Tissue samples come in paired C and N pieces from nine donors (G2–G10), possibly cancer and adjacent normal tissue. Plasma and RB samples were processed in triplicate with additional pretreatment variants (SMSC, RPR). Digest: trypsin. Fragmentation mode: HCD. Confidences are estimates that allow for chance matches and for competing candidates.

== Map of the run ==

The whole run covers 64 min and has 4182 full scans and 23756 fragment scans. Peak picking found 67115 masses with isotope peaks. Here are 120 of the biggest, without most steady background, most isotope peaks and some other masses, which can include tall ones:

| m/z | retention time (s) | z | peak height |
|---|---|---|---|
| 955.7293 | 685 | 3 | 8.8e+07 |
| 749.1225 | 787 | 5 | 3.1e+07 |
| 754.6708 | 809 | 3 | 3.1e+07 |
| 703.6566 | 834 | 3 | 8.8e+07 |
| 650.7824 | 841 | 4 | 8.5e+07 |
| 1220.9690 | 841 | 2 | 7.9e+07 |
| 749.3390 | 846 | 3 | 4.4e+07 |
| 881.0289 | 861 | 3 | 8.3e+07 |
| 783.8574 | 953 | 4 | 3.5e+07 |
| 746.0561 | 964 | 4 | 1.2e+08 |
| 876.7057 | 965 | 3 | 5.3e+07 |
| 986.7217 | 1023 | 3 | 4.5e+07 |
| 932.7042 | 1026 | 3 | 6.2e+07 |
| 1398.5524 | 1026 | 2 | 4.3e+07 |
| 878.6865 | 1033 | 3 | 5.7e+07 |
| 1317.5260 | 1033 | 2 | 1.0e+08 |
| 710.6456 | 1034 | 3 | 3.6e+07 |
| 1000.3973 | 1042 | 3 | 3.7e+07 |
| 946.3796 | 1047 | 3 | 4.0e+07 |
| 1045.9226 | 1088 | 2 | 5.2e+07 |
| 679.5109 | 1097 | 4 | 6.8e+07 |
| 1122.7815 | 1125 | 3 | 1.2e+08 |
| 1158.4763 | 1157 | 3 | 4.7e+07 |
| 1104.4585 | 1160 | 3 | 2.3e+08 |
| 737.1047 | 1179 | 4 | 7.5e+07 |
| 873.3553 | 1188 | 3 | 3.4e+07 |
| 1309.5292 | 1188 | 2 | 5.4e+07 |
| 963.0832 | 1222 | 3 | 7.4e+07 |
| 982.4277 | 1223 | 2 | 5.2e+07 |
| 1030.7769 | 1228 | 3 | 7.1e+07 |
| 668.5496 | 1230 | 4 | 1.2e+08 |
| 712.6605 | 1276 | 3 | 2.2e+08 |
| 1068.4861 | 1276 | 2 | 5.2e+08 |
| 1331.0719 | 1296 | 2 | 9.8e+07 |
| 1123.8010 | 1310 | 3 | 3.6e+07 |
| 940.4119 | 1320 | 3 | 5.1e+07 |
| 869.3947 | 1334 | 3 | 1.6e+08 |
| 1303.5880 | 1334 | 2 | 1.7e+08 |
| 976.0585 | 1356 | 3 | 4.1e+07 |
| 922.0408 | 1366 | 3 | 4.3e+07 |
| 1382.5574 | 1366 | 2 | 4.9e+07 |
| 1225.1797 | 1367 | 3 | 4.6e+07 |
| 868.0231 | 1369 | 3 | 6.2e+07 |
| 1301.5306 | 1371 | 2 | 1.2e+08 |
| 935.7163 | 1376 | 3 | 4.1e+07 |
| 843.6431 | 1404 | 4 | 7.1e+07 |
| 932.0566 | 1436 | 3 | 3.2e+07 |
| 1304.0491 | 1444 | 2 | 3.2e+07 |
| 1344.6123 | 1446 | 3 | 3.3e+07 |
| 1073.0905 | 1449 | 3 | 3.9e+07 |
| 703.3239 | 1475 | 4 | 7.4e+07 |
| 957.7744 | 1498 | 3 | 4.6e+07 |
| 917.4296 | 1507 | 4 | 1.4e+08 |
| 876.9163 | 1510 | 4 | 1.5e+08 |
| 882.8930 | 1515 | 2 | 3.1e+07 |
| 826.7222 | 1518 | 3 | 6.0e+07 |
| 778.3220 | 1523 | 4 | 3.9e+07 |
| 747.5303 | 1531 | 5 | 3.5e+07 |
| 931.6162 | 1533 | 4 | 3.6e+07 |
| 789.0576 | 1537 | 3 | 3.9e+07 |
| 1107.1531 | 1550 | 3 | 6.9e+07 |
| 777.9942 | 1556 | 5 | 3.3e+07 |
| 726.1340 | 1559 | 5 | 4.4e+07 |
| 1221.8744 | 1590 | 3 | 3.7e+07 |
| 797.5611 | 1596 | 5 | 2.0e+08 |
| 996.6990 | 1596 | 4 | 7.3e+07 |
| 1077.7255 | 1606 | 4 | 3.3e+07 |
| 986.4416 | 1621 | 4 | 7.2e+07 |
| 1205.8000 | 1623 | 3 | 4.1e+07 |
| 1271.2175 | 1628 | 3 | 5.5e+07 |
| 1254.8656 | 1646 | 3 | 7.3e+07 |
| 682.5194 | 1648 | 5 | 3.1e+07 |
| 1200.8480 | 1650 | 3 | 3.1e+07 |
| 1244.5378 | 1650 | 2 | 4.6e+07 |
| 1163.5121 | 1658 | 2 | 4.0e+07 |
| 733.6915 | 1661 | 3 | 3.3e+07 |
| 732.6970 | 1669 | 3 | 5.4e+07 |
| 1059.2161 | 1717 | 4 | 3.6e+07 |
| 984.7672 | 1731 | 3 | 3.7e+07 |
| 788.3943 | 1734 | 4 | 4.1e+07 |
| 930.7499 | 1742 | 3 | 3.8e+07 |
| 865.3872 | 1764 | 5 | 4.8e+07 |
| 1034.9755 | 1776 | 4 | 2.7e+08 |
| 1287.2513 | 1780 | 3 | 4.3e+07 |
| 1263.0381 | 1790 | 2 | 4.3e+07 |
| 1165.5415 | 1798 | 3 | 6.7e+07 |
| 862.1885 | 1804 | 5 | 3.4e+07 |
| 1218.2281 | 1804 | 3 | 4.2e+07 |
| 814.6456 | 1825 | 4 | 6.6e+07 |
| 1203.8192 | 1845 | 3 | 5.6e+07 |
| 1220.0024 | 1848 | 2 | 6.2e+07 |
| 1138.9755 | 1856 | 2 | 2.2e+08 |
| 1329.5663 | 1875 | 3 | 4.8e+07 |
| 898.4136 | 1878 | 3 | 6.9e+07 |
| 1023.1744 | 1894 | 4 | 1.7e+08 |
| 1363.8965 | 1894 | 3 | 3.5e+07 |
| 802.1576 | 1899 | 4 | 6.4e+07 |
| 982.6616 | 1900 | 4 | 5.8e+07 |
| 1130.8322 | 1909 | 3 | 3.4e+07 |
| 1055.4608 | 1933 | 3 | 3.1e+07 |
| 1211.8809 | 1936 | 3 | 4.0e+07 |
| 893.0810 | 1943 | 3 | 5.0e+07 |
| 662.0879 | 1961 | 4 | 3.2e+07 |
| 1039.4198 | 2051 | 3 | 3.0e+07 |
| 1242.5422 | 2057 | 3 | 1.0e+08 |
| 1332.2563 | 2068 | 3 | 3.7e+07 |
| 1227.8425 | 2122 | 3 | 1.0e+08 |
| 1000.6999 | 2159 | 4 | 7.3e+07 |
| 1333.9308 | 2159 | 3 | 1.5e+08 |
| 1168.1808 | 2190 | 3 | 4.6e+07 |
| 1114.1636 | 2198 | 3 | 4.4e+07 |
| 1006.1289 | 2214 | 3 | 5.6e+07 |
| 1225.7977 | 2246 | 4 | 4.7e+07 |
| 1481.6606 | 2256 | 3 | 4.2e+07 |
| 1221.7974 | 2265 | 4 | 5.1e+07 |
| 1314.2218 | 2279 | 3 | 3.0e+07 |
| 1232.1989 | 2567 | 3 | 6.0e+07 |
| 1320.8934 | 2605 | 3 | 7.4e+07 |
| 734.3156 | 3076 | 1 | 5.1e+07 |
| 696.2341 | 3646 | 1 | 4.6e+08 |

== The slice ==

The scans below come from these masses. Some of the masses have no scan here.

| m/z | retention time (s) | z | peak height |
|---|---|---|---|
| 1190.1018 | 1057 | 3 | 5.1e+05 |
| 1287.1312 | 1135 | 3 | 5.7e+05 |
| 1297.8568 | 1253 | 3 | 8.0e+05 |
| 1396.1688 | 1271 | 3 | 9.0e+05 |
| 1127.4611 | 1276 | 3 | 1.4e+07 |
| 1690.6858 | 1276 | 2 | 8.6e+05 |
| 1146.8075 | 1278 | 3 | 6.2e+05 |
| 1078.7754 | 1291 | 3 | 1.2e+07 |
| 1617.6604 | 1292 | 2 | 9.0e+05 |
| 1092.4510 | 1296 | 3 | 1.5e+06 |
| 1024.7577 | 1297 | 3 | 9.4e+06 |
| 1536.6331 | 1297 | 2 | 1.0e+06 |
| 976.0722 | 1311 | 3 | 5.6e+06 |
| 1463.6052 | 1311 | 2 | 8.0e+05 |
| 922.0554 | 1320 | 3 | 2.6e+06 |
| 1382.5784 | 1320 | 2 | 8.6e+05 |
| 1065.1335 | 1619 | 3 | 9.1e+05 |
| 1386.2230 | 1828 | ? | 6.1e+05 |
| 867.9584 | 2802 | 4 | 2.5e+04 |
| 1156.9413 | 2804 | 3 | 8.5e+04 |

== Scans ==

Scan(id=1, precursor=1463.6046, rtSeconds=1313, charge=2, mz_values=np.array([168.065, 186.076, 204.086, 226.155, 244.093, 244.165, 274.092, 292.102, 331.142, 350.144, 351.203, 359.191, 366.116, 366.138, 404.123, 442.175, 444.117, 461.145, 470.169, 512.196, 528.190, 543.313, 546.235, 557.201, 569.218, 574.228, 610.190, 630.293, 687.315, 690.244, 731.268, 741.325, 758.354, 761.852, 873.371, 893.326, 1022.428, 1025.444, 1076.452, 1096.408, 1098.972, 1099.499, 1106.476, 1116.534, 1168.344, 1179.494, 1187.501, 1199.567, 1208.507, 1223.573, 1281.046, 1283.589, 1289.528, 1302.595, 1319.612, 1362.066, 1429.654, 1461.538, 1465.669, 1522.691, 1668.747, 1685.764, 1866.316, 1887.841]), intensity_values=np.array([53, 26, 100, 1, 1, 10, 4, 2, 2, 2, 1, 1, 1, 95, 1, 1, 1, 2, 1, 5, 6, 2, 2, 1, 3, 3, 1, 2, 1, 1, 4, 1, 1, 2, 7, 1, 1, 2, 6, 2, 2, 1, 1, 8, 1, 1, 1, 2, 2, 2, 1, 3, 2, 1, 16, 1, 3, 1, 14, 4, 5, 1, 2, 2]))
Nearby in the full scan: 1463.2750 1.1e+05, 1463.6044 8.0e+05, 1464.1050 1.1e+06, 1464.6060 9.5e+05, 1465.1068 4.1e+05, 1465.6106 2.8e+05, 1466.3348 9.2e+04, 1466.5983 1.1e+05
Peptide: NEC[Carbamidomethyl]GILADPK, glycosylated (about 1810 Da of glycan, composition uncertain) [fairly confident, 90%]
Marked peaks: 168.065: HexNAc-2H2O oxonium, 186.076: HexNAc-H2O oxonium, 204.086: HexNAc oxonium, 226.155: y2-H2O, 244.093: b2, 244.165: y2, 331.142: internal-C[Carbamidomethyl]GI, 359.191: y3, 366.138: HexHexNAc oxonium, 404.123: b3, 444.117: b4-NH3, 461.145: b4, 512.196: HexHexNAcFuc oxonium, 528.190: Hex2HexNAc oxonium, 543.313: y5, 546.235: a5, 557.201: b5-NH3, 574.228: b5, 687.315: b6, 741.325: b7-NH3, 758.354: b7, 761.852: Y2++, 873.371: b8, 1116.534: Y0, 1319.612: Y1, 1465.669: Y1+Fuc, 1522.691: Y2, 1668.747: Y2+Fuc

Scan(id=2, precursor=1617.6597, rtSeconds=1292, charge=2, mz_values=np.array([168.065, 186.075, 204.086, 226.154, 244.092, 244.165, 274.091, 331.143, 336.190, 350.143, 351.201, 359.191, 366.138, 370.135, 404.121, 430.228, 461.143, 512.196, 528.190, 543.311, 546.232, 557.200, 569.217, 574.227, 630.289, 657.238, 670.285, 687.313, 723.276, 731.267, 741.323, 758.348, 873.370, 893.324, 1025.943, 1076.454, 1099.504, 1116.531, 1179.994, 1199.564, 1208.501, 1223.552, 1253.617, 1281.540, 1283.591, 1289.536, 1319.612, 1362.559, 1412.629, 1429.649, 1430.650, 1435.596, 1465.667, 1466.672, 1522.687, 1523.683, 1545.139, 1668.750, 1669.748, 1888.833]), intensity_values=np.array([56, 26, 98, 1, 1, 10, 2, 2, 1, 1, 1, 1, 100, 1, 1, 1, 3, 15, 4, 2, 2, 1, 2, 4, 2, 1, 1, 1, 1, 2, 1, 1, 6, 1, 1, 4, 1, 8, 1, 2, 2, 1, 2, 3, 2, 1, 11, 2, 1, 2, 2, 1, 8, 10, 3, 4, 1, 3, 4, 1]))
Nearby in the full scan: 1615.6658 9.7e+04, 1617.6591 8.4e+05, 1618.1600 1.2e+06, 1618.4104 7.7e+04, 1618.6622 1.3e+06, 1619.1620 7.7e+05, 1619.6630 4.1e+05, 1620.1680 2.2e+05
Peptide: NEC[Carbamidomethyl]GILADPK, glycosylated (about 2118 Da of glycan, composition uncertain) [fairly confident, 90%]
Marked peaks: 168.065: HexNAc-2H2O oxonium, 186.075: HexNAc-H2O oxonium, 204.086: HexNAc oxonium, 226.154: y2-H2O, 244.092: b2, 244.165: y2, 331.143: internal-C[Carbamidomethyl]GI, 359.191: y3, 366.138: HexHexNAc oxonium, 404.121: b3, 430.228: y4, 461.143: b4, 512.196: HexHexNAcFuc oxonium, 528.190: Hex2HexNAc oxonium, 543.311: y5, 546.232: a5, 557.200: b5-NH3, 574.227: b5, 670.285: b6-NH3, 687.313: b6, 741.323: b7-NH3, 758.348: b7, 873.370: b8, 1116.531: Y0, 1319.612: Y1, 1465.667: Y1+Fuc, 1466.672: Y1+Fuc isotope, 1522.687: Y2, 1523.683: Y2 isotope, 1668.750: Y2+Fuc, 1669.748: Y2+Fuc isotope

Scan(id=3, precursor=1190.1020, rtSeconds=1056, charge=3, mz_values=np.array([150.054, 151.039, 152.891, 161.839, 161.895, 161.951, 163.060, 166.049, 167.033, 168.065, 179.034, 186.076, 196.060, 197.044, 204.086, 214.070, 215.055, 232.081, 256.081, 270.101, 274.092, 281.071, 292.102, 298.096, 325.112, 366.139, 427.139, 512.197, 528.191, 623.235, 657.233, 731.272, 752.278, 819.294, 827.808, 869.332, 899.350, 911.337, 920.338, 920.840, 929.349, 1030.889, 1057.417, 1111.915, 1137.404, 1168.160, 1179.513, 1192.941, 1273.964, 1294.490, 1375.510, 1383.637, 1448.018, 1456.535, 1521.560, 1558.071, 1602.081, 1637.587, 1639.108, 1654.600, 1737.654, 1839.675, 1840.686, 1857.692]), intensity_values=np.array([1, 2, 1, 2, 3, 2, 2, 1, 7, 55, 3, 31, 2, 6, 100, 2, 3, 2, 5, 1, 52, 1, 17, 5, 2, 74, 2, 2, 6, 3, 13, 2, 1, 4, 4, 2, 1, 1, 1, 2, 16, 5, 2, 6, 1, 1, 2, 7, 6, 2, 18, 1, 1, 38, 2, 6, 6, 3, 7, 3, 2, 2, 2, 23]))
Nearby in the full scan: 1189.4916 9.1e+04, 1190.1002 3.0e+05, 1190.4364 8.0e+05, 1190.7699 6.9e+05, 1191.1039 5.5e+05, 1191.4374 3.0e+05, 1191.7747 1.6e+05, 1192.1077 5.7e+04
Peptide: C[Carbamidomethyl]HEGNGTFEC[Carbamidomethyl]GAC[Carbamidomethyl]R with an N-glycan of about 1914 Da, composition not settled [fairly confident, 90%]
Marked peaks: 168.065: HexNAc-2H2O oxonium, 186.076: HexNAc-H2O oxonium, 204.086: HexNAc oxonium, 214.070: b3++, 270.101: a2, 274.092: NeuAc-H2O oxonium, 292.102: NeuAc oxonium, 298.096: b2, 366.139: HexHexNAc oxonium, 427.139: b3, 528.191: Hex2HexNAc oxonium, 623.235: y5, 657.233: HexHexNAcNeuAc oxonium, 752.278: y6, 827.808: Y0++, 899.350: y7, 929.349: Y1++, 1030.889: Y2++, 1057.417: y9, 1111.915: Y3++, 1192.941: Y4++, 1273.964: Y5++, 1654.600: Y0, 1857.692: Y1

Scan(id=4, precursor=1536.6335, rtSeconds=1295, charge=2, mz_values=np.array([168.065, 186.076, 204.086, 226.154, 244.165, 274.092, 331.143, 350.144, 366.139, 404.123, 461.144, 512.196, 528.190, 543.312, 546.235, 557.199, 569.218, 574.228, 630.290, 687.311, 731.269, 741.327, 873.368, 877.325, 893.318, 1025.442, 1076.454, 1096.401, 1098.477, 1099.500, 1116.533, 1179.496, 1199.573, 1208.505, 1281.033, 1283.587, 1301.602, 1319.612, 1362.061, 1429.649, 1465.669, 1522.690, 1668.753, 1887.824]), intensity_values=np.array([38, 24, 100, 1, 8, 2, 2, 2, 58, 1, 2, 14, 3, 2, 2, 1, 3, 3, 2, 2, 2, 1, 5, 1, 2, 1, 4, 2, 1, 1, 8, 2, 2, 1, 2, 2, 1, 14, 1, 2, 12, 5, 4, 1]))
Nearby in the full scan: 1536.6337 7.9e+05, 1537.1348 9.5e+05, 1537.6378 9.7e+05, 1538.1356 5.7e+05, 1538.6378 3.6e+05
Peptide: NEC[Carbamidomethyl]GILADPK plus an N-glycan near 1956 Da; its composition is open [fairly confident, 90%]
Marked peaks: 168.065: HexNAc-2H2O oxonium, 186.076: HexNAc-H2O oxonium, 204.086: HexNAc oxonium, 226.154: y2-H2O, 244.165: y2, 331.143: internal-C[Carbamidomethyl]GI, 366.139: HexHexNAc oxonium, 404.123: b3, 461.144: b4, 512.196: HexHexNAcFuc oxonium, 528.190: Hex2HexNAc oxonium, 543.312: y5, 546.235: a5, 557.199: b5-NH3, 574.228: b5, 687.311: b6, 741.327: b7-NH3, 873.368: b8, 1116.533: Y0, 1319.612: Y1, 1465.669: Y1+Fuc, 1522.690: Y2, 1668.753: Y2+Fuc

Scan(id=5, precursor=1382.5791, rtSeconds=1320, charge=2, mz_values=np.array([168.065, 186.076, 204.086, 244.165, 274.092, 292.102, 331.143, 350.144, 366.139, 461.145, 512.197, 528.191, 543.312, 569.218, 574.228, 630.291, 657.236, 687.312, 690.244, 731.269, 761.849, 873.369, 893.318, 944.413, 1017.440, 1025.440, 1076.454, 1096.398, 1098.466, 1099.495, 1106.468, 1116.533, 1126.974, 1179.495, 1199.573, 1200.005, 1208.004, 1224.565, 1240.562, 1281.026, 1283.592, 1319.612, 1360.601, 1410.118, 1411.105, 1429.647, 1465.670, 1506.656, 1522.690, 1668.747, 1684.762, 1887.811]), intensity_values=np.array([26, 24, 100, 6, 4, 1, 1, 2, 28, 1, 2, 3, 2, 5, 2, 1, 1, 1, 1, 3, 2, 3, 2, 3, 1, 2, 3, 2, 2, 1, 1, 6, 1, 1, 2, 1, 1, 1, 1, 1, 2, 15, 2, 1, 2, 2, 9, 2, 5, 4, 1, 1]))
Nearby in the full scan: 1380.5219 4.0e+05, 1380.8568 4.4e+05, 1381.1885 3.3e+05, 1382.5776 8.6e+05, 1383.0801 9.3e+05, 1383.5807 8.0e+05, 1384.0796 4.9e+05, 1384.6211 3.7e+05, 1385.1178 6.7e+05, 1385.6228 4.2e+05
Peptide: NEC[Carbamidomethyl]GILADPK carrying about 1648 Da of N-glycan of unsettled composition [fairly confident, 90%]
Marked peaks: 168.065: HexNAc-2H2O oxonium, 186.076: HexNAc-H2O oxonium, 204.086: HexNAc oxonium, 244.165: y2, 331.143: internal-C[Carbamidomethyl]GI, 366.139: HexHexNAc oxonium, 461.145: b4, 512.197: HexHexNAcFuc oxonium, 528.191: Hex2HexNAc oxonium, 543.312: y5, 574.228: b5, 687.312: b6, 761.849: Y2++, 873.369: b8, 1116.533: Y0, 1319.612: Y1, 1465.670: Y1+Fuc, 1522.690: Y2, 1668.747: Y2+Fuc

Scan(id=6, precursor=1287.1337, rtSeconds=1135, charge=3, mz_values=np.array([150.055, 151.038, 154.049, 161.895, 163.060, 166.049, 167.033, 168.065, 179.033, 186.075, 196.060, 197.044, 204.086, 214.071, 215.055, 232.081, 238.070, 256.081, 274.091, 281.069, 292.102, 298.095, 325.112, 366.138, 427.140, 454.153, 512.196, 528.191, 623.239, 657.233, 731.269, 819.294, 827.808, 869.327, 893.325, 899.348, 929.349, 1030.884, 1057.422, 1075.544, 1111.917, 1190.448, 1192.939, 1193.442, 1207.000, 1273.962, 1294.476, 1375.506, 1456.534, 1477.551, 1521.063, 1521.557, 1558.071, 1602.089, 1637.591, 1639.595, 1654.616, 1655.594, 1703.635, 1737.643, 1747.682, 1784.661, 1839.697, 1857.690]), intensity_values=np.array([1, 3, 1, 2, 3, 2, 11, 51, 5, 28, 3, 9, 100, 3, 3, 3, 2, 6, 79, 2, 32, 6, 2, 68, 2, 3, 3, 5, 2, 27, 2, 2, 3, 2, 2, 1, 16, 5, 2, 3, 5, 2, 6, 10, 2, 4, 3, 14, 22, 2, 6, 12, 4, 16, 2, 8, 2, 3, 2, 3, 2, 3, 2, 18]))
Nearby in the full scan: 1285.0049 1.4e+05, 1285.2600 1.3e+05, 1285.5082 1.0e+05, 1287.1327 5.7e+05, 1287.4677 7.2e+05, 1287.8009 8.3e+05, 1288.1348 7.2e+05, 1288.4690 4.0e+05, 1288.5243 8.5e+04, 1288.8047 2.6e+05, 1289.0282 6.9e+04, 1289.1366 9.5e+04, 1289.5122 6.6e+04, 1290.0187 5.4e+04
Peptide: C[Carbamidomethyl]HEGNGTFEC[Carbamidomethyl]GAC[Carbamidomethyl]R plus an N-glycan near 2205 Da; its composition is open [fairly confident, 90%]
Marked peaks: 168.065: HexNAc-2H2O oxonium, 186.075: HexNAc-H2O oxonium, 204.086: HexNAc oxonium, 214.071: b3++, 274.091: NeuAc-H2O oxonium, 292.102: NeuAc oxonium, 298.095: b2, 366.138: HexHexNAc oxonium, 427.140: b3, 528.191: Hex2HexNAc oxonium, 623.239: y5, 657.233: HexHexNAcNeuAc oxonium, 827.808: Y0++, 899.348: y7, 929.349: Y1++, 1030.884: Y2++, 1057.422: y9, 1111.917: Y3++, 1192.939: Y4++, 1193.442: Y4++ isotope, 1273.962: Y5++, 1477.551: y13-NH3, 1654.616: Y0, 1857.690: Y1

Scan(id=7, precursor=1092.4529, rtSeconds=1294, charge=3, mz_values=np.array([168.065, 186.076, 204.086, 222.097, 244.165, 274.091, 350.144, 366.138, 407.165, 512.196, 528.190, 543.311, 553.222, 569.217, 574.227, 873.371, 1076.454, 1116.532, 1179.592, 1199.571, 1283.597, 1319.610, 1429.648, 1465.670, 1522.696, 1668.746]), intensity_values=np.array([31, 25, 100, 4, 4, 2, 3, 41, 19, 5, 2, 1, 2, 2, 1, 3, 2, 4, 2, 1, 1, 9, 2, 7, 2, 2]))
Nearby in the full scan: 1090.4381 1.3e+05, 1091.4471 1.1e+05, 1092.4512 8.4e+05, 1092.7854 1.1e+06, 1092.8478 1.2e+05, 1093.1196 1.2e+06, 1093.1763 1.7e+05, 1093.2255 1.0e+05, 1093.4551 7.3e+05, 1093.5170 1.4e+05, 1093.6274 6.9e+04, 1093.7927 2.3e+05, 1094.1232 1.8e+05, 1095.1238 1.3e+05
Peptide: NEC[Carbamidomethyl]GILADPK, glycosylated (about 2159 Da of glycan, composition uncertain) [fairly confident, 90%]
Marked peaks: 168.065: HexNAc-2H2O oxonium, 186.076: HexNAc-H2O oxonium, 204.086: HexNAc oxonium, 244.165: y2, 366.138: HexHexNAc oxonium, 512.196: HexHexNAcFuc oxonium, 528.190: Hex2HexNAc oxonium, 543.311: y5, 574.227: b5, 873.371: b8, 1116.532: Y0, 1319.610: Y1, 1465.670: Y1+Fuc, 1522.696: Y2, 1668.746: Y2+Fuc

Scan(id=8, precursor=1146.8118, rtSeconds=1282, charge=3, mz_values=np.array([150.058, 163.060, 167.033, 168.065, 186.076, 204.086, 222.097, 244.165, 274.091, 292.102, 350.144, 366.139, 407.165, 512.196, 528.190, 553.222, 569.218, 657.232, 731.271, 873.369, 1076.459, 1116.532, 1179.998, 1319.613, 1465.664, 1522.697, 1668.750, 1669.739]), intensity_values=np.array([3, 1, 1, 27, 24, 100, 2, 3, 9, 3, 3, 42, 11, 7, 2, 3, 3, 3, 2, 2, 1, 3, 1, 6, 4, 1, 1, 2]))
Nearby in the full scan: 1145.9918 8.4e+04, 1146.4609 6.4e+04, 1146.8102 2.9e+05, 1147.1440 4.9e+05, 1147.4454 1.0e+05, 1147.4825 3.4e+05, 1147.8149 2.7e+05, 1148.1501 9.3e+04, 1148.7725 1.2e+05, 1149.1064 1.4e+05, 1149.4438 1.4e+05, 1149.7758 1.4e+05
Peptide: unidentified

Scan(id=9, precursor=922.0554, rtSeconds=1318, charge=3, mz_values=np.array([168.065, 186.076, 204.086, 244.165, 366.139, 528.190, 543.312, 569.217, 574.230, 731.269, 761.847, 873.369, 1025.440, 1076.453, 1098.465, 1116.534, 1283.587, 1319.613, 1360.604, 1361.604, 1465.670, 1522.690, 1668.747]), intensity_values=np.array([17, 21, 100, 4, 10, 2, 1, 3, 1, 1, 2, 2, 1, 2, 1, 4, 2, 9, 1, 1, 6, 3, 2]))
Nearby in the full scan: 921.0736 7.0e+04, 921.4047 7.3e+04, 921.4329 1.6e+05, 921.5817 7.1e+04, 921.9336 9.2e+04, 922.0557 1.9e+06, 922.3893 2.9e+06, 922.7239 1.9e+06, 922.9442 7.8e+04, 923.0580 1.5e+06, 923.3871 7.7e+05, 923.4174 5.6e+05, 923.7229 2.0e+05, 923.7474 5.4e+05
Peptide: N[Glycan:HexNAc5Hex3Fuc1]EC[Carbamidomethyl]GILADPK [fairly confident, 90%]
Marked peaks: 168.065: HexNAc-2H2O oxonium, 186.076: HexNAc-H2O oxonium, 204.086: HexNAc oxonium, 244.165: y2, 366.139: HexHexNAc oxonium, 528.190: Hex2HexNAc oxonium, 543.312: y5, 574.230: b5, 761.847: Y2++, 873.369: b8, 1116.534: Y0, 1319.613: Y1, 1465.670: Y1+Fuc, 1522.690: Y2, 1668.747: Y2+Fuc

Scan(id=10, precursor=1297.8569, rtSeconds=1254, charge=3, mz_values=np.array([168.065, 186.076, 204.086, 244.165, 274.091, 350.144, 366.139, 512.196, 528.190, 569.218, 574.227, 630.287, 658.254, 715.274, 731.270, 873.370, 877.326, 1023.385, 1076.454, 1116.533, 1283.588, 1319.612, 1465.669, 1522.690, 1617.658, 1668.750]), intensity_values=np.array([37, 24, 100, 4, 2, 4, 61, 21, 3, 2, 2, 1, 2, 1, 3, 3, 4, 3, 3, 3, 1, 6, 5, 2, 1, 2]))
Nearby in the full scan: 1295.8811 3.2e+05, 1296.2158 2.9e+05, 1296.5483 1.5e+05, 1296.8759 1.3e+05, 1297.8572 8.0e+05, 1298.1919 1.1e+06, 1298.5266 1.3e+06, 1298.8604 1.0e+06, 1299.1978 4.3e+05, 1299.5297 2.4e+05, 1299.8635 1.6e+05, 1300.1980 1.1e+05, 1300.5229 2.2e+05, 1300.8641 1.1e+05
Peptide: NEC[Carbamidomethyl]GILADPK with an N-glycan of about 2774 Da, composition not settled, taking the precursor as the M+1 isotope peak [fairly confident, 90%]
Marked peaks: 168.065: HexNAc-2H2O oxonium, 186.076: HexNAc-H2O oxonium, 204.086: HexNAc oxonium, 244.165: y2, 274.091: NeuAc-H2O oxonium, 366.139: HexHexNAc oxonium, 512.196: HexHexNAcFuc oxonium, 528.190: Hex2HexNAc oxonium, 574.227: b5, 873.370: b8, 1116.533: Y0, 1319.612: Y1, 1465.669: Y1+Fuc, 1522.690: Y2, 1668.750: Y2+Fuc

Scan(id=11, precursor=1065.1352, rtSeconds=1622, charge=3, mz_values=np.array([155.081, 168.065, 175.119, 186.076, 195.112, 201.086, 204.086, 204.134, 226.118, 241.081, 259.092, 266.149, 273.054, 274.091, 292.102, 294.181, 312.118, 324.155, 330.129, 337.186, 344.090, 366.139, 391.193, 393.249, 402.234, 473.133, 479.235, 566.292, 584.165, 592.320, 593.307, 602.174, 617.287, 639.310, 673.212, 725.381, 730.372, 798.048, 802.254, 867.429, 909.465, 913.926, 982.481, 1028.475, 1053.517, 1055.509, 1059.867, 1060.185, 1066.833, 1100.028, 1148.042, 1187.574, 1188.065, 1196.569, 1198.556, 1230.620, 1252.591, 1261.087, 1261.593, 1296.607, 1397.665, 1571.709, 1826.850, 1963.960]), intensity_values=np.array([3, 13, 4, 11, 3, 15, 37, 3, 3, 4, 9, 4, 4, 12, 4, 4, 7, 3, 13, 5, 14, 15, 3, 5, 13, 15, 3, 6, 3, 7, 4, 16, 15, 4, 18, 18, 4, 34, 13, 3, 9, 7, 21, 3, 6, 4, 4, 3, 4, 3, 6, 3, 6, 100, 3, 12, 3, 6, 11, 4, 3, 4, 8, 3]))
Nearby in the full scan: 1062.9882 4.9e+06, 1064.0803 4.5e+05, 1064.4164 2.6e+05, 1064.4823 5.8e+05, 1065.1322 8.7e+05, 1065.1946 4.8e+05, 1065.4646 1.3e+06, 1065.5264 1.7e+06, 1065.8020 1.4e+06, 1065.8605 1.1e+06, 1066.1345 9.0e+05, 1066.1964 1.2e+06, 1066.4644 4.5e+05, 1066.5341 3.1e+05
Peptide: C[Pyro-carbamidomethyl]EAEEAEPPAATQPQTSETQTSHLPESER [leaning, 75%]; alternatively something else [doubtful, 25%]
Marked peaks: 175.119: y1, 195.112: internal-PP, 201.086: internal-EA, 226.118: internal-QP, 241.081: internal-EE-H2O, 259.092: internal-EE, 266.149: internal-PPA, 273.054: b2, 312.118: internal-EAE-H2O, 324.155: internal-EPP, 330.129: internal-EAE, 337.186: internal-PPAA, 344.090: b3, 391.193: y3, 473.133: b4, 566.292: internal-PPAATQ, 584.165: b5-H2O, 602.174: b5, 617.287: y5, 673.212: b6, 730.372: y6, 802.254: b7, 867.429: y7, 913.926: y16++, 1028.475: y18++, 1055.509: y9, 1148.042: y21++, 1187.574: y22-H2O++, 1188.065: y22-NH3++, 1196.569: y22++, 1261.087: y23++, 1261.593: y23++ isotope, 1296.607: y24++, 1826.850: y16

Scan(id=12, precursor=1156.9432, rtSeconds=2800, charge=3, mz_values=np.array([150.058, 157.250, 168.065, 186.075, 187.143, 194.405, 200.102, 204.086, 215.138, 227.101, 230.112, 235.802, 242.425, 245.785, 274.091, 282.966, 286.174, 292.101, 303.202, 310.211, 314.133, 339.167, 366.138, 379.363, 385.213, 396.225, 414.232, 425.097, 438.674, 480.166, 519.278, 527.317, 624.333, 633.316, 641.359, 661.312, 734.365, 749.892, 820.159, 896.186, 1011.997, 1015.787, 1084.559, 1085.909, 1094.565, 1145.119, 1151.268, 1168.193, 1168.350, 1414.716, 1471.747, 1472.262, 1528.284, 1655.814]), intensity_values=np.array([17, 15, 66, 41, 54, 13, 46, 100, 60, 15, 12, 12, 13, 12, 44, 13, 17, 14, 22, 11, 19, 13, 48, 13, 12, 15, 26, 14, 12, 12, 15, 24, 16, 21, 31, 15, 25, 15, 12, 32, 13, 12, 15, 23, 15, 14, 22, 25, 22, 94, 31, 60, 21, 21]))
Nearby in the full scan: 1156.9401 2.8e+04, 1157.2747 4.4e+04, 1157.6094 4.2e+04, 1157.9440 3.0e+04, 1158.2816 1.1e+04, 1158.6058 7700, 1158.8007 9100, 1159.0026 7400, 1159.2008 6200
Peptide: TLAQLNPESSLFIIASKTFTTQETITNAETAK [fairly confident, 90%]
Marked peaks: 187.143: a2, 215.138: b2, 286.174: b3, 314.133: internal-PES, 396.225: b4-H2O, 414.232: b4, 519.278: y5, 527.317: b5, 624.333: b6-NH3, 633.316: y6, 641.359: b6, 661.312: internal-PESSLF, 734.365: y7, 1084.559: y20++, 1151.268: precursor-NH3+++, 1414.716: y26++, 1471.747: y27++, 1528.284: y28++, 1655.814: y15

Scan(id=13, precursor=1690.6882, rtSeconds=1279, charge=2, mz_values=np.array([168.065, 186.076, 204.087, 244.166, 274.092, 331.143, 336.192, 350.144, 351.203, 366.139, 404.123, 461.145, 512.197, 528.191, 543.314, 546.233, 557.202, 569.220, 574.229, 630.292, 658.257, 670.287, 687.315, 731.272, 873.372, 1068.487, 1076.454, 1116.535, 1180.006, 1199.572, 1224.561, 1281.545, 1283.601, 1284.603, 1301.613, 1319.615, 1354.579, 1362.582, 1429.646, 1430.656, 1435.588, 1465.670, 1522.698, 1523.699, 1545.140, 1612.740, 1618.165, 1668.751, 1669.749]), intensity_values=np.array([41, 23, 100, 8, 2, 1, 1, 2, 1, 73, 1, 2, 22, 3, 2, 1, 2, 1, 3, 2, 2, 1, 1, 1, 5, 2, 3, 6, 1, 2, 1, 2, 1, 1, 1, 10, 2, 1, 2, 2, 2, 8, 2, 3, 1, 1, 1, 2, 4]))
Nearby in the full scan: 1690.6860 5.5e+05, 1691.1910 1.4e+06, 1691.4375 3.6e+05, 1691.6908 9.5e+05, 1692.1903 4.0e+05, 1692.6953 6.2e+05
Peptide: NEC[Carbamidomethyl]GILADPK carrying about 2264 Da of N-glycan of unsettled composition [fairly confident, 90%]
Marked peaks: 168.065: HexNAc-2H2O oxonium, 186.076: HexNAc-H2O oxonium, 204.087: HexNAc oxonium, 244.166: y2, 331.143: internal-C[Carbamidomethyl]GI, 366.139: HexHexNAc oxonium, 404.123: b3, 461.145: b4, 512.197: HexHexNAcFuc oxonium, 528.191: Hex2HexNAc oxonium, 543.314: y5, 546.233: a5, 557.202: b5-NH3, 574.229: b5, 670.287: b6-NH3, 687.315: b6, 873.372: b8, 1116.535: Y0, 1319.615: Y1, 1465.670: Y1+Fuc, 1522.698: Y2, 1523.699: Y2 isotope, 1668.751: Y2+Fuc, 1669.749: Y2+Fuc isotope

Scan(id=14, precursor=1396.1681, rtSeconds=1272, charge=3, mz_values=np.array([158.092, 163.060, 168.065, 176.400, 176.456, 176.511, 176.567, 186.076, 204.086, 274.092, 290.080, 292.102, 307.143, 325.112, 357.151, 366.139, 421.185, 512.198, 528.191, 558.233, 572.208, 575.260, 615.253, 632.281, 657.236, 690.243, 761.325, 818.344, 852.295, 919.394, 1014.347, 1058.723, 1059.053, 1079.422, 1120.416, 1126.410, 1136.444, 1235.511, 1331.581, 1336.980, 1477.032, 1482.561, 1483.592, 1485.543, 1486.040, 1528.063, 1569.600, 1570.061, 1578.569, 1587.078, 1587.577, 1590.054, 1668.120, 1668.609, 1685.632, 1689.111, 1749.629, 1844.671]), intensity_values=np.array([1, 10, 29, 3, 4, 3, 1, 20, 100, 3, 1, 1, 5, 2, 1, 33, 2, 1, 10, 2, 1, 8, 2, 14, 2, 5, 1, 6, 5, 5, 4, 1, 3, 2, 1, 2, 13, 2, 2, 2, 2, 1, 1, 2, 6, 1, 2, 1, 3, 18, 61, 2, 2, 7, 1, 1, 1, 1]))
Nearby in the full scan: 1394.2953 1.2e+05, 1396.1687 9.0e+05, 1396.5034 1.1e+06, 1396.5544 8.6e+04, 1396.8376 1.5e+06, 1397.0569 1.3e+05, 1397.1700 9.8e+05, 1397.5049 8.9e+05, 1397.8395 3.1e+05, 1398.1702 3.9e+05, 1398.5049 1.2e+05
Peptide: NANGSYTC[Carbamidomethyl]EEC[Carbamidomethyl]DSSC[Carbamidomethyl]VGC[Carbamidomethyl]TGEGPGNC[Carbamidomethyl]K, glycosylated (about 1216 Da of glycan, composition uncertain) [fairly confident, 90%]
Marked peaks: 158.092: a2, 168.065: HexNAc-2H2O oxonium, 186.076: HexNAc-H2O oxonium, 204.086: HexNAc oxonium, 290.080: internal-C[Carbamidomethyl]E, 307.143: y2, 357.151: b4, 366.139: HexHexNAc oxonium, 421.185: y3, 528.191: Hex2HexNAc oxonium, 558.233: y5-NH3, 575.260: y5, 615.253: y6-NH3, 632.281: y6, 761.325: y7, 818.344: y8, 919.394: y9, 1079.422: y10, 1126.410: b10, 1136.444: y11, 1235.511: y12, 1482.561: y14, 1485.543: Y0++, 1569.600: y15, 1587.078: Y1++, 1587.577: Y1++ isotope, 1844.671: y17

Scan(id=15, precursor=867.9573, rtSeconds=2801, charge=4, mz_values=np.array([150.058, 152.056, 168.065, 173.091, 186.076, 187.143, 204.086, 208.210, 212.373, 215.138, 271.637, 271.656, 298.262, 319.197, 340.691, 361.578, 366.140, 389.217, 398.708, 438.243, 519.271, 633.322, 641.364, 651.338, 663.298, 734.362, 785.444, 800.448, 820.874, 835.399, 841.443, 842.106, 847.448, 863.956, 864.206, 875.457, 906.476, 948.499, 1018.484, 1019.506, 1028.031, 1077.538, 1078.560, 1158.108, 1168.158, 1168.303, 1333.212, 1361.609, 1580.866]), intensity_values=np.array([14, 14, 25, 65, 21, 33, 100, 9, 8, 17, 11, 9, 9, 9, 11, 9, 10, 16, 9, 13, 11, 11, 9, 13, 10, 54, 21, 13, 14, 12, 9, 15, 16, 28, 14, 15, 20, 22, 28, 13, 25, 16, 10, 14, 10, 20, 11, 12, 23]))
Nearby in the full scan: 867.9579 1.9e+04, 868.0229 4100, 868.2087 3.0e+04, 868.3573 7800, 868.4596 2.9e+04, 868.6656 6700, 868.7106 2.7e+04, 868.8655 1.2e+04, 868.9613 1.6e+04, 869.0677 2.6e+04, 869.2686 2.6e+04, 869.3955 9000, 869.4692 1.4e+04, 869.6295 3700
Same neutral mass as scan 12, in a different charge state and at about the same time. The peaks in common include that scan's b2, b6, y5, y6 and y7.
Peptide: TLAQLNPESSLFIIASKTFTTQETITNAETAK [fairly confident, 90%]
Marked peaks: 187.143: a2, 215.138: b2, 319.197: y3, 519.271: y5, 633.322: y6, 641.364: b6, 734.362: y7, 847.448: y8, 948.499: y9, 1019.506: y19-NH3++, 1028.031: y19++, 1077.538: y10, 1158.108: y21++, 1580.866: b15-H2O

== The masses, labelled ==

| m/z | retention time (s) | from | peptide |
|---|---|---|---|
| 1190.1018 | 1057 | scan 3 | C[Carbamidomethyl]HEGNGTFEC[Carbamidomethyl]GAC[Carbamidomethyl]R with an N-glycan of about 1914 Da, composition not settled |
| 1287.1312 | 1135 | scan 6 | C[Carbamidomethyl]HEGNGTFEC[Carbamidomethyl]GAC[Carbamidomethyl]R, glycosylated (about 2205 Da of glycan, composition uncertain) |
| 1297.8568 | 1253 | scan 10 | NEC[Carbamidomethyl]GILADPK carrying about 2774 Da of N-glycan of unsettled composition, taking the precursor as the M+1 isotope peak |
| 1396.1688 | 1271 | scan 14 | NANGSYTC[Carbamidomethyl]EEC[Carbamidomethyl]DSSC[Carbamidomethyl]VGC[Carbamidomethyl]TGEGPGNC[Carbamidomethyl]K carrying about 1216 Da of N-glycan of unsettled composition |
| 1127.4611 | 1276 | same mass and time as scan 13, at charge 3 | NEC[Carbamidomethyl]GILADPK, glycosylated (about 2264 Da of glycan, composition uncertain) |
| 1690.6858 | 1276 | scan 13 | NEC[Carbamidomethyl]GILADPK plus an N-glycan near 2264 Da; its composition is open |
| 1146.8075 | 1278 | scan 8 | unknown |
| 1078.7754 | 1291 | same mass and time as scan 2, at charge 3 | NEC[Carbamidomethyl]GILADPK plus an N-glycan near 2118 Da; its composition is open |
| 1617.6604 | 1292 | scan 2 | NEC[Carbamidomethyl]GILADPK with an N-glycan of about 2118 Da, composition not settled |
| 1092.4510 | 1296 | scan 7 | NEC[Carbamidomethyl]GILADPK carrying about 2159 Da of N-glycan of unsettled composition |
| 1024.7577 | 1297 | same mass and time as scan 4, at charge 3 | NEC[Carbamidomethyl]GILADPK with an N-glycan of about 1956 Da, composition not settled |
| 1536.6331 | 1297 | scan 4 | NEC[Carbamidomethyl]GILADPK plus an N-glycan near 1956 Da; its composition is open |
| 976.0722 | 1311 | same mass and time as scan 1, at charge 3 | NEC[Carbamidomethyl]GILADPK plus an N-glycan near 1810 Da; its composition is open |
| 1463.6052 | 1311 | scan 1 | NEC[Carbamidomethyl]GILADPK, glycosylated (about 1810 Da of glycan, composition uncertain) |
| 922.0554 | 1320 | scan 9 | N[Glycan:HexNAc5Hex3Fuc1]EC[Carbamidomethyl]GILADPK |
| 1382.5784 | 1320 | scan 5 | NEC[Carbamidomethyl]GILADPK, glycosylated (about 1648 Da of glycan, composition uncertain) |
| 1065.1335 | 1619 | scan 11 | C[Pyro-carbamidomethyl]EAEEAEPPAATQPQTSETQTSHLPESER (uncertain) |
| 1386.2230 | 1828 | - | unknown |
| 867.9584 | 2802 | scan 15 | TLAQLNPESSLFIIASKTFTTQETITNAETAK |
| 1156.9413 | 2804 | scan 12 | TLAQLNPESSLFIIASKTFTTQETITNAETAK |